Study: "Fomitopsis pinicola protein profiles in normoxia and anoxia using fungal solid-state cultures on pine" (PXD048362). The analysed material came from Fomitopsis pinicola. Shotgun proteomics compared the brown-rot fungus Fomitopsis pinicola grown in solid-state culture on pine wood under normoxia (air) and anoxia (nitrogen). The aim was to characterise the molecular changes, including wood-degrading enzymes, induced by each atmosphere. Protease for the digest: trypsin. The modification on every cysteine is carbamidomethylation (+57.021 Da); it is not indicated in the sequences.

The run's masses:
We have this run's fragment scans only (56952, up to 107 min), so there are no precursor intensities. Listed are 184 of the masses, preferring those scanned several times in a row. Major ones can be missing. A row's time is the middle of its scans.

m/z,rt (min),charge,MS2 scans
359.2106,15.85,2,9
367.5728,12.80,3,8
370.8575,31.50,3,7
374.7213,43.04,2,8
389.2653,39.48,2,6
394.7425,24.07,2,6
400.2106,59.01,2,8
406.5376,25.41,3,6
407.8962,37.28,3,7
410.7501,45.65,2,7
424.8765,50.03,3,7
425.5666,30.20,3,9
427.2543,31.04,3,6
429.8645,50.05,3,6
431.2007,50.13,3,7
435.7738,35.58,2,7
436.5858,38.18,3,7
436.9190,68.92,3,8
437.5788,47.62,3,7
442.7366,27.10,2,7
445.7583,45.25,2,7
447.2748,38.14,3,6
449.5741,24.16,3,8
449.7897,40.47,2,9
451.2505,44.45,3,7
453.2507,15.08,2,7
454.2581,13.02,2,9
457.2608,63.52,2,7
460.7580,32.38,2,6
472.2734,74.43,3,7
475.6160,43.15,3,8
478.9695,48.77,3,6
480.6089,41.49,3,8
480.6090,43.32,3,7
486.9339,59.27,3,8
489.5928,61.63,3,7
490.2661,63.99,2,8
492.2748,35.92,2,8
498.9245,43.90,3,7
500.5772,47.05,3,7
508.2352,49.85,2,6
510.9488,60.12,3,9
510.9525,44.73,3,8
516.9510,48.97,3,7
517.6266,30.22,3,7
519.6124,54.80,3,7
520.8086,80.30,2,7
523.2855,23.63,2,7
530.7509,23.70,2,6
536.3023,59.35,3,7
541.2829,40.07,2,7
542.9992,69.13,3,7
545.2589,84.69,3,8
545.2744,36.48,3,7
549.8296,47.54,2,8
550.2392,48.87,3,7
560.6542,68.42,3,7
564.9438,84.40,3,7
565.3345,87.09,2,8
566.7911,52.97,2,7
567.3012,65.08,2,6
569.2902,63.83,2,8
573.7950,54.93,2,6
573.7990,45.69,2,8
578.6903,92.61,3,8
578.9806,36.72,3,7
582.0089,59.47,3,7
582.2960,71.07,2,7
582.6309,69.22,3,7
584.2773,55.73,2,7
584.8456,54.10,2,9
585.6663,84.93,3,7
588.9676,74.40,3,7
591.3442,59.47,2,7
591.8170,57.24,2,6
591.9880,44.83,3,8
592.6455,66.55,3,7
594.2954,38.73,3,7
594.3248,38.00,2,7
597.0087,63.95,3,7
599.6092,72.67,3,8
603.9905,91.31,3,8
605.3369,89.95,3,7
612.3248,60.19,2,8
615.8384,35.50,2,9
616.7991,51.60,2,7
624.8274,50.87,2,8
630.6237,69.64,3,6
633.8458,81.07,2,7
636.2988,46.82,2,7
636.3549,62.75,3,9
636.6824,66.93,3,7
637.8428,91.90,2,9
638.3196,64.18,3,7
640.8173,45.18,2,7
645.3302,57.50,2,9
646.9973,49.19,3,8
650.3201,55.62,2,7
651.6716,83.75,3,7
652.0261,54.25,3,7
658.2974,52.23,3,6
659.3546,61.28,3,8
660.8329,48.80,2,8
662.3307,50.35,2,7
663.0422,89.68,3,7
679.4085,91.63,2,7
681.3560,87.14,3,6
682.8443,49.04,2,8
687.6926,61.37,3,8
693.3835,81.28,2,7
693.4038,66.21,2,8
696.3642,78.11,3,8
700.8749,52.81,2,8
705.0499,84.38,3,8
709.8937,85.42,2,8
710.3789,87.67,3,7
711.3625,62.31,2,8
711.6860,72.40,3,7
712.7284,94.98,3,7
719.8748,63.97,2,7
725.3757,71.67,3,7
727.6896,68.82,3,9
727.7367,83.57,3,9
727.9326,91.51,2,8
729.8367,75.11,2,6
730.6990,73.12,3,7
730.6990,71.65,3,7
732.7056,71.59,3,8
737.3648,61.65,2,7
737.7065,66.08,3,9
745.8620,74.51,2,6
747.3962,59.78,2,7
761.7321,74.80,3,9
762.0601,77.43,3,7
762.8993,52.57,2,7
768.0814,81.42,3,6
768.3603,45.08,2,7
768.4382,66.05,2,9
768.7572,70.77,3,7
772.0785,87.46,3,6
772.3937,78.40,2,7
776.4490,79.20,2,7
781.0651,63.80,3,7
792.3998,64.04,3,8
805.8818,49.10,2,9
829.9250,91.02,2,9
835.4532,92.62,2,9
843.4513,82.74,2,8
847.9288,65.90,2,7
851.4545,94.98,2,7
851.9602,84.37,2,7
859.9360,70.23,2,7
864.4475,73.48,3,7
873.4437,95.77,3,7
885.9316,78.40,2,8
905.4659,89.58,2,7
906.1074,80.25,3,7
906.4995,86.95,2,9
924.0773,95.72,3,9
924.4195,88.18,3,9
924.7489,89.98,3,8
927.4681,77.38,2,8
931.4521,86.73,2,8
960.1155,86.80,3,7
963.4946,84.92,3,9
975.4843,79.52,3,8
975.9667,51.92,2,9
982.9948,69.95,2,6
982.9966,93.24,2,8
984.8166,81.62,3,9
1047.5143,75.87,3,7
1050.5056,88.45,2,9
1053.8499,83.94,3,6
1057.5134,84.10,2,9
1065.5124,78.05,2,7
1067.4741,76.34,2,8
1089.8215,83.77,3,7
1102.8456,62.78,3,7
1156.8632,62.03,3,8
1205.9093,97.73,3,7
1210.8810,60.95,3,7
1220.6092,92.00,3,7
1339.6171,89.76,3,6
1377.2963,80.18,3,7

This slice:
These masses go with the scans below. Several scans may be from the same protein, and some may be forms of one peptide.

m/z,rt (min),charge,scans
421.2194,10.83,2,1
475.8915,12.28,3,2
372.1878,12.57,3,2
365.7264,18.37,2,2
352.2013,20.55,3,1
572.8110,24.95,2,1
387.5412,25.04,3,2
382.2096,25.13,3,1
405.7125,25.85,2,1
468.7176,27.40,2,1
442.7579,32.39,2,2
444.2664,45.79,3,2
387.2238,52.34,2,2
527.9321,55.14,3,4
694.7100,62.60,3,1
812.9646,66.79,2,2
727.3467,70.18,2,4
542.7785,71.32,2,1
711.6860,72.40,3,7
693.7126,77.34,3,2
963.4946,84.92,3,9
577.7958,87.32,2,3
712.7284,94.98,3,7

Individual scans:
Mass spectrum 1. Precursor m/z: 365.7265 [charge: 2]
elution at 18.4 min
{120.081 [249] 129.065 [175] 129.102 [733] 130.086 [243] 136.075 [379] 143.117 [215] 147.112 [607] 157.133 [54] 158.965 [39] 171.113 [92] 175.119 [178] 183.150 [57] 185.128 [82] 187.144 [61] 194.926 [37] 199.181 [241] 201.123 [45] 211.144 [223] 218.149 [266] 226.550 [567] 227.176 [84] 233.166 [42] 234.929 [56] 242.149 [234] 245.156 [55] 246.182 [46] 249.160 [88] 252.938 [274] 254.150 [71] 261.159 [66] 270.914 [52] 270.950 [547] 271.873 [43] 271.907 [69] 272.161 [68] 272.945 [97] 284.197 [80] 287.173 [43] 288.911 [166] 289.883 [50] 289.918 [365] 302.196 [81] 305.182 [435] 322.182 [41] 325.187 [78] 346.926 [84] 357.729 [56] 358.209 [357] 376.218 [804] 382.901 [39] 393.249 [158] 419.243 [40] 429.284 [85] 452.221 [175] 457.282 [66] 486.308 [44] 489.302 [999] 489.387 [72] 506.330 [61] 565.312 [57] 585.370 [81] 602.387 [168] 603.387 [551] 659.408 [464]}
Proposed peptides:
  AGIIASAK (0.99)
Marked peaks:
y1: 147.112
y2: 218.149
y3: 305.182
y4: 376.218
y5: 489.302
y5^2+: 245.156
y6: 602.387
y7: 659.408
b2: 129.065
b3: 242.149
y1-H2O: 129.102
y1-NH3: 130.086
y2-NH3: 201.123
y3-H2O: 287.173
y4-H2O: 358.209
int(GI-CO): 143.117
int(IA-CO): 157.133
int(GI): 171.113
int(IA): 185.128
int(II-CO): 199.181
int(II): 227.176
int(IAS-H2O): 254.150
int(IAS): 272.161
int(GII): 284.197

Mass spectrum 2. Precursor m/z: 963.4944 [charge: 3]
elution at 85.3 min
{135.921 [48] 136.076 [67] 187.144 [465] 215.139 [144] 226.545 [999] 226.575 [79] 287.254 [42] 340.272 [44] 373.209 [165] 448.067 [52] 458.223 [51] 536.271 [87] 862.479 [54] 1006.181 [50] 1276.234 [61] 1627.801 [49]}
Proposed peptides:
  TIENVNVIISTYHDAALGDVQVYPEK (0.60)
Marked peaks:
y3: 373.209
y4: 536.271
y7: 862.479
b2: 215.139
b4: 458.223
a2: 187.144
Y immonium: 136.076

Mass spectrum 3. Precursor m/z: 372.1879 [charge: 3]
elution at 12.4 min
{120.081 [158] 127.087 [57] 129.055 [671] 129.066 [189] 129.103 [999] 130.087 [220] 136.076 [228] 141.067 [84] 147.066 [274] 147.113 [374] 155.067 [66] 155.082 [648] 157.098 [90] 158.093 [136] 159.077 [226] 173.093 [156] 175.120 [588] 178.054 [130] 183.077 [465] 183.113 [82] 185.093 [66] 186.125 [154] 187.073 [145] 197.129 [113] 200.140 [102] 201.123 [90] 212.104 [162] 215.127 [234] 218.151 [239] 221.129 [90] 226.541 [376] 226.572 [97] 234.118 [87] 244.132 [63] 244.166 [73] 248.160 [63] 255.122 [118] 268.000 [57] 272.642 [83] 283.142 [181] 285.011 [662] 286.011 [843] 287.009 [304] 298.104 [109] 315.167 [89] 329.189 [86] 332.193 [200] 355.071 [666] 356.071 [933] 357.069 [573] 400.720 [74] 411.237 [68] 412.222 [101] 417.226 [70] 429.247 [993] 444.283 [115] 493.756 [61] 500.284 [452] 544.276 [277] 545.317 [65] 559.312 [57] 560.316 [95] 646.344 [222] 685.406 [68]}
Proposed peptides:
  GADADGKPLDR (0.90)
Marked peaks:
y1: 175.120
y4: 500.284
y6: 685.406
y7^2+: 400.720
y9^2+: 493.756
b2: 129.066
y1-NH3: 158.093

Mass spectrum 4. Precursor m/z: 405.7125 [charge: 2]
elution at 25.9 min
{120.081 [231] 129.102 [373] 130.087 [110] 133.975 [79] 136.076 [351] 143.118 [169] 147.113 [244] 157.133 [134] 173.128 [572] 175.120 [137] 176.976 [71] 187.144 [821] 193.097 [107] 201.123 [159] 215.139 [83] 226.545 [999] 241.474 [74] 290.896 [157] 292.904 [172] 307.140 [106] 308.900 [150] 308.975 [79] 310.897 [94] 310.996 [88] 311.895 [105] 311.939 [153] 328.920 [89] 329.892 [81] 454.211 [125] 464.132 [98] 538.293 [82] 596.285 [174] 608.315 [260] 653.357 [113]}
Proposed peptides:
  TIAAFCK (0.90)
Marked peaks:
y1: 147.113
y2: 307.140
y3: 454.211
y5: 596.285
b2: 215.139
y1-H2O: 129.102
y1-NH3: 130.087
a2: 187.144
F immonium: 120.081

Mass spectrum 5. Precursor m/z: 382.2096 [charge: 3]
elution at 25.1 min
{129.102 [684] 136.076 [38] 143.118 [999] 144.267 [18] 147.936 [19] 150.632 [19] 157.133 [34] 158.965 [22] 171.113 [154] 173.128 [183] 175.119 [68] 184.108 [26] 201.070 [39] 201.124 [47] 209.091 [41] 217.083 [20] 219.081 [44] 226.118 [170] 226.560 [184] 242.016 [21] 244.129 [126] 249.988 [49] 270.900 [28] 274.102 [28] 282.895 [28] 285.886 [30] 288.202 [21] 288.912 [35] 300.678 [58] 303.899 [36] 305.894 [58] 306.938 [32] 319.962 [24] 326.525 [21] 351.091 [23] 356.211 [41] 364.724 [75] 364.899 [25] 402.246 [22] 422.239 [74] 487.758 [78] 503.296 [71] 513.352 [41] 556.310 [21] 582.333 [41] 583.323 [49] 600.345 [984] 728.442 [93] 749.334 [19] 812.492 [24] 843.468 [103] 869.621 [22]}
Proposed peptides:
  GLMDKPTNIR (0.99)
Marked peaks:
y1: 175.119
y2: 288.202
y3: 402.246
y4: 503.296
y5: 600.345
y5^2+: 300.678
y6: 728.442
y6^2+: 364.724
y7: 843.468
y7^2+: 422.239
y8^2+: 487.758
b2: 171.113
y5-H2O: 582.333
y5-NH3: 583.323
y6-NH3^2+: 356.211
a2: 143.118
int(DK): 244.129

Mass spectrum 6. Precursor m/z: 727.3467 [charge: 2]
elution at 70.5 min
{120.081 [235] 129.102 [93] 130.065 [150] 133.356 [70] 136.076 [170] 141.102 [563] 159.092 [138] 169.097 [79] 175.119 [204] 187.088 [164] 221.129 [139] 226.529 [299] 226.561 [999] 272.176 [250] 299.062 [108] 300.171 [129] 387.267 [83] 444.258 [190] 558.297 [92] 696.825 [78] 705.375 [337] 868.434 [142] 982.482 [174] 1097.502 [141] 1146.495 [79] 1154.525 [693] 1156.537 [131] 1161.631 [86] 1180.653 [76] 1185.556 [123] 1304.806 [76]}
Proposed peptides:
  LWGDNYFNPATR (0.99)
Marked peaks:
y1: 175.119
y4: 444.258
y5: 558.297
y6: 705.375
y7: 868.434
y8: 982.482
y9: 1097.502
y10: 1154.525
b2: 300.171
a2: 272.176
int(PA-CO): 141.102
int(PA): 169.097
F immonium: 120.081
Y immonium: 136.076
W immonium: 159.092

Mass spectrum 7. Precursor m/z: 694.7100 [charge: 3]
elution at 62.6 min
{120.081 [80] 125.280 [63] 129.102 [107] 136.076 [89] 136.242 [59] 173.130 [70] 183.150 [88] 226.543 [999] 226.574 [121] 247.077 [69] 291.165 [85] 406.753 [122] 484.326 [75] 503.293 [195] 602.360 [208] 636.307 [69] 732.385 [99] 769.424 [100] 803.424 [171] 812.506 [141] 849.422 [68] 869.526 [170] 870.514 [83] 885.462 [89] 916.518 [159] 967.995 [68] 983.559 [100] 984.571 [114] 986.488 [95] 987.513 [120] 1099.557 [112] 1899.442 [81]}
Proposed peptides:
  EGDRIVVCGLNGPIVTQVR (0.90)
Marked peaks:
y4: 503.293
y5: 602.360
y7: 812.506
y7^2+: 406.753
y8: 869.526
y9: 983.559
b7: 769.424
b9: 986.488
b10: 1099.557
y9 iso1: 984.571

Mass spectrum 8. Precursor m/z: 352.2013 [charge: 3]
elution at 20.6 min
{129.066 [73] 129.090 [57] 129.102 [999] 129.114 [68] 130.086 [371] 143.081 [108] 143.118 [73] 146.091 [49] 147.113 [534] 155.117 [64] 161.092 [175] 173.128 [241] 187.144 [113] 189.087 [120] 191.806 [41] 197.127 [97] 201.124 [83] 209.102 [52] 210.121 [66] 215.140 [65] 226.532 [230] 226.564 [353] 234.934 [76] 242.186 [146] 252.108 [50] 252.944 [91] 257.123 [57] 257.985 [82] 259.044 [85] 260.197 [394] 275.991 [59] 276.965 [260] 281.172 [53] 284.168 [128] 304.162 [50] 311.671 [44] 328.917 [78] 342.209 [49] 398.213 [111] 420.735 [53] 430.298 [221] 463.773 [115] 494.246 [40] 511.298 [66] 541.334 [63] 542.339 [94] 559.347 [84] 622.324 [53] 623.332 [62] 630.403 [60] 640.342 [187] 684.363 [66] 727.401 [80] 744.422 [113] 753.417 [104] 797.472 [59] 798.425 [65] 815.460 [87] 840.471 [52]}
Proposed peptides:
  ITSLEINHK (0.99)
Marked peaks:
y1: 147.113
y2: 284.168
y3: 398.213
y4: 511.298
y5: 640.342
y6: 753.417
y7: 840.471
y7^2+: 420.735
b2: 215.140
y1-H2O: 129.102
y1-NH3: 130.086
y5-H2O: 622.324
y5-H2O^2+: 311.671
b2-H2O: 197.127
a2: 187.144

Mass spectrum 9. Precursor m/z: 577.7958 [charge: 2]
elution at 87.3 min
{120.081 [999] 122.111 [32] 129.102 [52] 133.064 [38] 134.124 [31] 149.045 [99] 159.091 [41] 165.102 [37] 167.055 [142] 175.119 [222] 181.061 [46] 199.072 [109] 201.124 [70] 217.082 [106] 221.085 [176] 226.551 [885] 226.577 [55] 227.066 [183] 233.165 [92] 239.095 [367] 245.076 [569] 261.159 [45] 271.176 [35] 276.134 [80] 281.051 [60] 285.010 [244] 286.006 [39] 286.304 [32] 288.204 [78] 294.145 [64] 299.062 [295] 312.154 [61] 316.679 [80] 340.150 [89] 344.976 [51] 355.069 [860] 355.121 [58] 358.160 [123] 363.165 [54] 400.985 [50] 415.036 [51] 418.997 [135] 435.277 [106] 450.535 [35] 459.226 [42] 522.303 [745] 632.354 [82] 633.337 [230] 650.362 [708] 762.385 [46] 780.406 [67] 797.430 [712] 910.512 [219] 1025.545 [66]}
Proposed peptides:
  EDLFQSFLR (0.99)
Marked peaks:
y1: 175.119
y2: 288.204
y4: 522.303
y5: 650.362
y6: 797.430
y7: 910.512
y8: 1025.545
b2: 245.076
b3: 358.160
y2-NH3: 271.176
y5-H2O: 632.354
y5-NH3: 633.337
y5-H2O^2+: 316.679
y6-NH3: 780.406
b2-H2O: 227.066
b3-H2O: 340.150
a2: 217.082
int(LF-CO): 233.165
int(LF): 261.159
int(FQ): 276.134
int(FQS): 363.165
F immonium: 120.081

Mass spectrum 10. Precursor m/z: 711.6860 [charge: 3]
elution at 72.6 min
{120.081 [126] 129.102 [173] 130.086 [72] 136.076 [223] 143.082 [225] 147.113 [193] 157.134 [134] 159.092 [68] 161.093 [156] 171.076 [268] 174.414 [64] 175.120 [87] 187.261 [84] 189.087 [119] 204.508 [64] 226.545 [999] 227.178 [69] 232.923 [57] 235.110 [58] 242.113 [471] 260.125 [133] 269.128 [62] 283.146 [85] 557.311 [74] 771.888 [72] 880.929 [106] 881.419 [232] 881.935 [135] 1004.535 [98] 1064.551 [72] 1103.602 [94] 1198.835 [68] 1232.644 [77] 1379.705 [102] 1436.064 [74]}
Proposed peptides:
  STAISMYFEVDKEDVSAIK (0.99)
Marked peaks:
y1: 147.113
y9: 1004.535
y10: 1103.602
y11: 1232.644
y12: 1379.705
y13^2+: 771.888
y15^2+: 880.929
b2: 189.087
b3: 260.125
y1-H2O: 129.102
y1-NH3: 130.086
b2-H2O: 171.076
b3-H2O: 242.113
a2: 161.093
F immonium: 120.081
Y immonium: 136.076

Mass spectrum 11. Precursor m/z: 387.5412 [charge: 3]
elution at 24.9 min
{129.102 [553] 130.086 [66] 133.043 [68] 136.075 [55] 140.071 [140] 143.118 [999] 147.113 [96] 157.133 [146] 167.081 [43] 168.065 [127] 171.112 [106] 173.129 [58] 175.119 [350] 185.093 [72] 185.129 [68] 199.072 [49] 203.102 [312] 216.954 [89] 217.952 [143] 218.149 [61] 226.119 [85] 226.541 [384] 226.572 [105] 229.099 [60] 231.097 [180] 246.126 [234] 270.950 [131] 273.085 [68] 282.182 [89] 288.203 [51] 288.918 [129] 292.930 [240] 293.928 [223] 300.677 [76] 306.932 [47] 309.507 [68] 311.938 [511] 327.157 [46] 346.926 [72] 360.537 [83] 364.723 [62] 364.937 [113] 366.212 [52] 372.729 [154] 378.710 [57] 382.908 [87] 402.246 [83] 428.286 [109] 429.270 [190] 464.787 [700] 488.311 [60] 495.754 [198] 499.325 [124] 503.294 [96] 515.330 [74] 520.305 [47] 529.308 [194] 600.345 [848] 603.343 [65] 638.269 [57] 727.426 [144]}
Relative to scan 5, the neutral mass is about 15.99 Da heavier. The peaks in common include that scan's b2, y1, y2, y3, y4, y5, y5^2+ and y6^2+. Moved by the same mass, divided by the ion's charge: scan 5's y8^2+ to 495.754.
Proposed peptides:
  GLM(+15.99)DKPTNIR (0.99)
Marked peaks:
y1: 175.119
y2: 288.203
y3: 402.246
y4: 503.294
y5: 600.345
y5^2+: 300.677
y6^2+: 364.723
y8^2+: 495.754
b2: 171.112
a2: 143.118

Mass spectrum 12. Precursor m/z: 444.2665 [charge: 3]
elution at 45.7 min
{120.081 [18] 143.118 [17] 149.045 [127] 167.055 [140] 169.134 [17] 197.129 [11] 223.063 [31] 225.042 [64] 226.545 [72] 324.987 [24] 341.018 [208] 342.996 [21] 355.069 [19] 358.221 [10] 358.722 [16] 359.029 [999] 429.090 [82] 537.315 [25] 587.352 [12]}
Proposed peptides:
  IPVSGINIGPVHK (0.60)
Marked peaks:
y5: 537.315

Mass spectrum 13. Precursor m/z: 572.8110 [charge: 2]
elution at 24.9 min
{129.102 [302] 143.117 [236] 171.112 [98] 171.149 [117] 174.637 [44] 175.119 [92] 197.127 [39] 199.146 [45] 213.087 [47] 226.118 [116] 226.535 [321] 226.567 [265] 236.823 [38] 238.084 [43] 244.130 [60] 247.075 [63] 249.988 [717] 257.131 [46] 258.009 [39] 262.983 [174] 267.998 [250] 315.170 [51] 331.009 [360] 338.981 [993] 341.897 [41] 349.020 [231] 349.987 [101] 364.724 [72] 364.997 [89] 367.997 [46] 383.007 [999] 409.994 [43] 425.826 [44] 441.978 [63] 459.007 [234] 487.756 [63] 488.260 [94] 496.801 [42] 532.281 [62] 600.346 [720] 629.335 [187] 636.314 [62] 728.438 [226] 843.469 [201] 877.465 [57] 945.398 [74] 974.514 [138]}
The same neutral mass as scan 5, at another charge and at about the same time. The peaks in common include scan 5's b2, y1, y5, y6, y6^2+, y7 and y8^2+.
Proposed peptides:
  GLMDKPTNIR (0.99)
Marked peaks:
y1: 175.119
y5: 600.346
y6: 728.438
y6^2+: 364.724
y7: 843.469
y8: 974.514
y8^2+: 487.756
b2: 171.112
a2: 143.117

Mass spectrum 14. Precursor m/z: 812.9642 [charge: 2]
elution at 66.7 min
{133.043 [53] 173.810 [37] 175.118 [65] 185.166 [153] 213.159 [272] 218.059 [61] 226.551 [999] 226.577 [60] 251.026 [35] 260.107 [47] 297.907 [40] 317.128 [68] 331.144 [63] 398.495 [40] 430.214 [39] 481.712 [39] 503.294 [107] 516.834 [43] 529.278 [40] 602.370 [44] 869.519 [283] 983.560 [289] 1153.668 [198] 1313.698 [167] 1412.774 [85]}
Relative to scan 7, this peptide measures about 457.19 Da lighter. The peaks in common include that scan's y4, y5, y8 and y9.
Proposed peptides:
  IVVCGLNGPIVTQVR (0.99)
Marked peaks:
y1: 175.118
y4: 503.294
y5: 602.370
y8: 869.519
y9: 983.560
y11: 1153.668
y12: 1313.698
y13: 1412.774
b2: 213.159
b5: 529.278
a2: 185.166
int(CG): 218.059
int(VC): 260.107
int(VCG): 317.128
int(CGL): 331.144
int(VCGL): 430.214
C(cam) immonium: 133.043

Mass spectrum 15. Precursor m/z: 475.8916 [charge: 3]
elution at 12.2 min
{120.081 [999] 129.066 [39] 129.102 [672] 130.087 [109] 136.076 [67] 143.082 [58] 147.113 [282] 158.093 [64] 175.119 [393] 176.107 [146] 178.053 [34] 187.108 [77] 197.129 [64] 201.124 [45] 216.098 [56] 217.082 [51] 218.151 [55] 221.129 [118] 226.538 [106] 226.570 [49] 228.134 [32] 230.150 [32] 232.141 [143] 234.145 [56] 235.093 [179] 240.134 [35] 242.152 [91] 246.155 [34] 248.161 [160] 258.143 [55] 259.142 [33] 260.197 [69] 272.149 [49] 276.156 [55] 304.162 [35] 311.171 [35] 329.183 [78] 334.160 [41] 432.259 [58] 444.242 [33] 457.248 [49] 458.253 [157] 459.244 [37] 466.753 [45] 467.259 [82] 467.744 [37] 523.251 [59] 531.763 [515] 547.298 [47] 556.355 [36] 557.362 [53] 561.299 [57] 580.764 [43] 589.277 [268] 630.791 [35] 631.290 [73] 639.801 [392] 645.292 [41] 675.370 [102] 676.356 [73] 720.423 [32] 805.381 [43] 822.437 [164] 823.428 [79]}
Proposed peptides:
  FTDTREDEKER (0.99)
Marked peaks:
y1: 175.119
y2: 304.162
y3: 432.259
y4: 561.299
y8^2+: 531.763
y9^2+: 589.277
y10^2+: 639.801
y1-NH3: 158.093
y4-H2O^2+: 272.149
y8-NH3^2+: 523.251
y9-NH3^2+: 580.764
y10-H2O^2+: 630.791
y10-NH3^2+: 631.290
a2: 221.129
int(TD): 217.082
int(EK-CO): 230.150
int(EK-H2O): 240.134
int(EK): 258.143
F immonium: 120.081

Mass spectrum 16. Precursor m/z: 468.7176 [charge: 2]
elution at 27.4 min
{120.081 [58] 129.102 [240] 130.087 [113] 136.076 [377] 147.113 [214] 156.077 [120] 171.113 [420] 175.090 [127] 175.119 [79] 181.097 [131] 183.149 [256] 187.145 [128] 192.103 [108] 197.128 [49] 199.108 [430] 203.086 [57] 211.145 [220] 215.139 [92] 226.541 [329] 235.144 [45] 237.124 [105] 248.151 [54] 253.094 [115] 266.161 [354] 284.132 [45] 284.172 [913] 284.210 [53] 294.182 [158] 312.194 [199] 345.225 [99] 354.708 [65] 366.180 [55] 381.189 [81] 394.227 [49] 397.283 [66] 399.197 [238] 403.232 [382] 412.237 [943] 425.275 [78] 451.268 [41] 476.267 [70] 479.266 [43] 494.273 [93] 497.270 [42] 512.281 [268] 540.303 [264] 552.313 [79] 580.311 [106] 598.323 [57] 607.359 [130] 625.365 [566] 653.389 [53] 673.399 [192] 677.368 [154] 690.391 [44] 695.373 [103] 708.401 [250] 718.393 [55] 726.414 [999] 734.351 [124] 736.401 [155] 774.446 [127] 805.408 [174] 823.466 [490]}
Proposed peptides:
  MAEEMGIR (0.90)
Marked peaks:
y1: 175.119
y3: 345.225
y4: 476.267
y6: 734.351
b2: 203.086
a2: 175.090
Likely interfering peptide: IPTLIDHK/2 at m/z 468.78, with y1 147.113, b2 211.145, y2 284.172, b3 312.194, y3 399.197, b4 425.275, y4 512.281, y5 625.365, b6 653.389, y6 726.414, y7 823.466

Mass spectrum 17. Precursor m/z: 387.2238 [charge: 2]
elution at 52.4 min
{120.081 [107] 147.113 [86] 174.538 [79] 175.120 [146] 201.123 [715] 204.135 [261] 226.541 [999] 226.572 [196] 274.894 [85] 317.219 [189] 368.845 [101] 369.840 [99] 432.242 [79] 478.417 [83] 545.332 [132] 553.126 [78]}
Proposed peptides:
  DIIDLGK (0.95)
Marked peaks:
y1: 147.113
y2: 204.135
y3: 317.219
y4: 432.242
y5: 545.332
a2: 201.123

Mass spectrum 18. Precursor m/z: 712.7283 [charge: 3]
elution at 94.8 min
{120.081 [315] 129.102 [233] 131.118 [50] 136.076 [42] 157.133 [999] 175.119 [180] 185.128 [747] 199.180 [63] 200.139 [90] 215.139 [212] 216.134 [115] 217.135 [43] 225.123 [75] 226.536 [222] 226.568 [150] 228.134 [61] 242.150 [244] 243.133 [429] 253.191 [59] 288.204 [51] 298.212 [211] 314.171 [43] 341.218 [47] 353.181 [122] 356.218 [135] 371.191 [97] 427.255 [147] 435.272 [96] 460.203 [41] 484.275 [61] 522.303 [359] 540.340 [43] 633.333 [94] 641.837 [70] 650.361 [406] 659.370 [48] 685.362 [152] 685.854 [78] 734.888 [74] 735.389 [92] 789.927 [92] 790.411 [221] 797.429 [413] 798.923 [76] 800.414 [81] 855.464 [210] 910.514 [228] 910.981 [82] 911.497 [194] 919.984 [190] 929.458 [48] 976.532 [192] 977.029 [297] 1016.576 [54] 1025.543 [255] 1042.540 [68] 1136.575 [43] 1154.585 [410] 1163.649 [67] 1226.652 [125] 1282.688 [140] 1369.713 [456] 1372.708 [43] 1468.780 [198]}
Compared with scan 9, this peptide measures about 981.59 Da heavier. Recurring here: that scan's y1, y2, y4, y5, y6, y7 and y8. Moved by the same mass: that scan's b2 to 1226.652 (b11 here).
Proposed peptides:
  ALLELQVSKEDLFQSFLR (0.99)
Marked peaks:
y1: 175.119
y2: 288.204
y3: 435.272
y4: 522.303
y5: 650.361
y6: 797.429
y7: 910.514
y8: 1025.543
y9: 1154.585
y10: 1282.688
y10^2+: 641.837
y11: 1369.713
y11^2+: 685.362
y12: 1468.780
y12^2+: 734.888
y13^2+: 798.923
y14^2+: 855.464
y15^2+: 919.984
y16^2+: 976.532
b2: 185.128
b3: 298.212
b4: 427.255
b5: 540.340
b11: 1226.652
y5-NH3: 633.333
y9-H2O: 1136.575
y13-NH3^2+: 790.411
y15-H2O^2+: 910.981
a2: 157.133
int(QV-CO): 200.139
int(LE-CO): 215.139
int(SK): 216.134
int(LE-H2O): 225.123
int(QV): 228.134
int(LQ): 242.150
int(LE): 243.133
int(LQV): 341.218
int(ELQ-H2O): 353.181
int(LLE): 356.218
int(ELQ): 371.191
int(SKED): 460.203
int(LELQ): 484.275
F immonium: 120.081
y12^2+ iso1: 735.389
y16^2+ iso1: 977.029

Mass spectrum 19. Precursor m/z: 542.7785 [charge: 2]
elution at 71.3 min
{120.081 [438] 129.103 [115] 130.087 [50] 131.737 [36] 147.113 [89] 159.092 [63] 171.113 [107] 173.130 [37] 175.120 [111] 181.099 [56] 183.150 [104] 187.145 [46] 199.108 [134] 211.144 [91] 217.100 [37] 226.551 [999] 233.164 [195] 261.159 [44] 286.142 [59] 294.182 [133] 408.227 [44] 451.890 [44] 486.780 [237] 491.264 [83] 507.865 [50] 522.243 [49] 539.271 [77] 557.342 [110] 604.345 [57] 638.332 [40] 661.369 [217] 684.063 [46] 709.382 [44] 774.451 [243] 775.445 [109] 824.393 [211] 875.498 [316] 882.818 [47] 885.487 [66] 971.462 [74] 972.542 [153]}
Proposed peptides:
  IFDAVMNFK (0.99)
Marked peaks:
y1: 147.113
y2: 294.182
y3: 408.227
y4: 539.271
y5: 638.332
y6: 709.382
y7: 824.393
y8: 971.462
b2: 261.159
y1-H2O: 129.103
y1-NH3: 130.087
y4-NH3: 522.243
a2: 233.164
int(DAV): 286.142
F immonium: 120.081
Likely interfering peptide: IPTLGLGTWK/2 at m/z 543.32, with b2 211.144, y4 491.264, y5 604.345, y6 661.369, y7 774.451, y8 875.498

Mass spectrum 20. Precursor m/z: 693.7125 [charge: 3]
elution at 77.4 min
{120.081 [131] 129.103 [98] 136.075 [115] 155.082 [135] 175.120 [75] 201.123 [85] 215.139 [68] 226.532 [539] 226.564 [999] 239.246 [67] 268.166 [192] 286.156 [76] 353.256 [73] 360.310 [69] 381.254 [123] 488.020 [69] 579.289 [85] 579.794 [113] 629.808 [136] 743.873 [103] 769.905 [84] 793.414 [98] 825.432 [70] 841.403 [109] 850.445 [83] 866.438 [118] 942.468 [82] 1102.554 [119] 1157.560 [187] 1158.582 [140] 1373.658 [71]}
Proposed peptides:
  IPGLLVIDTPGHESFTNLR (0.99)
Marked peaks:
y1: 175.120
y7: 866.438
y10: 1157.560
y10^2+: 579.289
y11^2+: 629.808
y12: 1373.658
y13^2+: 743.873
y14^2+: 793.414
b3: 268.166
b4: 381.254
a4: 353.256
F immonium: 120.081
y10^2+ iso1: 579.794

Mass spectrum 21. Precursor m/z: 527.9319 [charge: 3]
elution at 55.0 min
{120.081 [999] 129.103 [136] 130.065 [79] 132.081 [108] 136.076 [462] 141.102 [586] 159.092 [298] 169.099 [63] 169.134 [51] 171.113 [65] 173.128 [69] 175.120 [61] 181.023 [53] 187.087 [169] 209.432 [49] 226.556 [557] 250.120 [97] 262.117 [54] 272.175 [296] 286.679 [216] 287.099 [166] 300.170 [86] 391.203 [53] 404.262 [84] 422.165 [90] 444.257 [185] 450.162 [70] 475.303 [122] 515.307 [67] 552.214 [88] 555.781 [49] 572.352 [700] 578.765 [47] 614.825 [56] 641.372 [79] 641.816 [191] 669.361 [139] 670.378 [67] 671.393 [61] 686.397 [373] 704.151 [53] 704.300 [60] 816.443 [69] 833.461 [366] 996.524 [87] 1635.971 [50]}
Relative to scan 6, the neutral mass is about 128.10 Da heavier. Shared peaks include scan 6's b2. Moved by the same mass: that scan's y4 to 572.352 (y5 here), y5 to 686.397 (y6 here), y6 to 833.461 (y7 here), y7 to 996.524 (y8 here).
Proposed peptides:
  LWGDNYFNPATRK (0.99)
Marked peaks:
y3: 404.262
y4: 475.303
y5: 572.352
y5^2+: 286.679
y6: 686.397
y7: 833.461
y8: 996.524
y9^2+: 555.781
y11^2+: 641.816
b2: 300.170
y1-H2O: 129.103
y6-NH3: 669.361
y7-NH3: 816.443
a2: 272.175
int(PA-CO): 141.102
int(PA): 169.099
int(FN): 262.117
int(GDN): 287.099
int(GDNY): 450.162
F immonium: 120.081
Y immonium: 136.076
W immonium: 159.092

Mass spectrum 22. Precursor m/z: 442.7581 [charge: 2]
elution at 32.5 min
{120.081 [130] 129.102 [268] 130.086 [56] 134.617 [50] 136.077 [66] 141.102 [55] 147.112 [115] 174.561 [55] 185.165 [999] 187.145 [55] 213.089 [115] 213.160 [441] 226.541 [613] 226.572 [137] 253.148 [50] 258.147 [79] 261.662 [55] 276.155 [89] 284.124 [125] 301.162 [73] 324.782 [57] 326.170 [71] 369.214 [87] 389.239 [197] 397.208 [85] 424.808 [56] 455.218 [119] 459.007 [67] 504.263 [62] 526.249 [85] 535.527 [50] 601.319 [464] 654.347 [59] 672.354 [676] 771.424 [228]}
Proposed peptides:
  IVAPDLEK (0.99)
Marked peaks:
y1: 147.112
y2: 276.155
y3: 389.239
y4: 504.263
y5: 601.319
y5^2+: 301.162
y6: 672.354
y7: 771.424
b2: 213.160
y1-H2O: 129.102
y1-NH3: 130.086
y2-H2O: 258.147
y6-H2O: 654.347
a2: 185.165
int(PD): 213.089
int(APD): 284.124
int(PDL): 326.170
int(APDL): 397.208

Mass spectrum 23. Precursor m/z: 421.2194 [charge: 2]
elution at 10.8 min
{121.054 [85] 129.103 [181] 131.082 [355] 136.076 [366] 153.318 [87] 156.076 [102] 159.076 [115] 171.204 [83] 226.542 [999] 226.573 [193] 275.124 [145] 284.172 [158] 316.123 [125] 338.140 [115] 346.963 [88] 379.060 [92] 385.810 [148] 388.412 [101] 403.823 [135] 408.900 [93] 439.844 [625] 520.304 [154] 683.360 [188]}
Proposed peptides:
  SAYVHHK (0.95)
Marked peaks:
y2: 284.172
y4: 520.304
y5: 683.360
b2: 159.076
y1-H2O: 129.103
a2: 131.082
Y immonium: 136.076

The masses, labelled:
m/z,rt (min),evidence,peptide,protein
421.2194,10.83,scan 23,SAYVHHK,Eukaryotic translation initiation factor 5B (S8DXM8)
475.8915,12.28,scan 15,FTDTREDEKER,Elongation factor 2 (S8E972)
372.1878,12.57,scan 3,GADADGKPLDR,Elongation factor 2 (S8E972)
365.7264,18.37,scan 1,AGIIASAK,Elongation factor 2 (S8E972)
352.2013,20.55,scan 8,ITSLEINHK,Eukaryotic translation initiation factor 5B (S8DXM8)
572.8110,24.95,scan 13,GLMDKPTNIR,Elongation factor 2 (S8E972)
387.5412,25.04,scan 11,GLM(+15.99)DKPTNIR,Elongation factor 2 (S8E972)
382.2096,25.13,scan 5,GLMDKPTNIR,Elongation factor 2 (S8E972)
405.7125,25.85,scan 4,TIAAFCK,Eukaryotic translation initiation factor 5B (S8DXM8)
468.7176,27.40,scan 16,MAEEMGIR,Eukaryotic translation initiation factor 5B (S8DXM8)
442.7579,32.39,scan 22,IVAPDLEK,Eukaryotic translation initiation factor 5B (S8DXM8)
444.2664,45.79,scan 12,IPVSGINIGPVHK (uncertain),"Eukaryotic translation initiation factor 5B (S8DXM8), if the peptide is right"
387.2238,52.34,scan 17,DIIDLGK,Eukaryotic translation initiation factor 5B (S8DXM8)
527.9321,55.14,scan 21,LWGDNYFNPATRK,Elongation factor 2 (S8E972)
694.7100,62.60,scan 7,EGDRIVVCGLNGPIVTQVR,Eukaryotic translation initiation factor 5B (S8DXM8)
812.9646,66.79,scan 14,IVVCGLNGPIVTQVR,Eukaryotic translation initiation factor 5B (S8DXM8)
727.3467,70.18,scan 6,LWGDNYFNPATR,Elongation factor 2 (S8E972)
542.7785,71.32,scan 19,IFDAVMNFK,Elongation factor 2 (S8E972)
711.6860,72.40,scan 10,STAISMYFEVDKEDVSAIK,Elongation factor 2 (S8E972)
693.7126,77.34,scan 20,IPGLLVIDTPGHESFTNLR,Eukaryotic translation initiation factor 5B (S8DXM8)
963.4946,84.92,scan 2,TIENVNVIISTYHDAALGDVQVYPEK (uncertain),"Elongation factor 2 (S8E972), if the peptide is right"
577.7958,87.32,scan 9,EDLFQSFLR,Elongation factor 2 (S8E972)
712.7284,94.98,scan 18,ALLELQVSKEDLFQSFLR,Elongation factor 2 (S8E972)

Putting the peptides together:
- Scans 1, 3, 5, 6, 9, 10, 11, 13, 15, 18, 19 and 21: 10 peptides of Elongation factor 2 (FOMPIDRAFT_1023239, S8E972, Fomitopsis schrenkii). These scans cover residues 11-20, 43-50, 56-66, 72-90, 163-180, 244-256, 261-271 and 284-292 of its 842 residues. Scan 2 may belong here too.
- Scans 4, 7, 8, 14, 16, 17, 20, 22 and 23: 9 peptides of Eukaryotic translation initiation factor 5B (FOMPIDRAFT_1038351, S8DXM8, Fomitopsis schrenkii). These scans cover residues 694-712, 883-901, 916-922, 932-939, 1047-1054, 1095-1101 and 1135-1150 of its 1754 residues. Scan 12 may belong here too.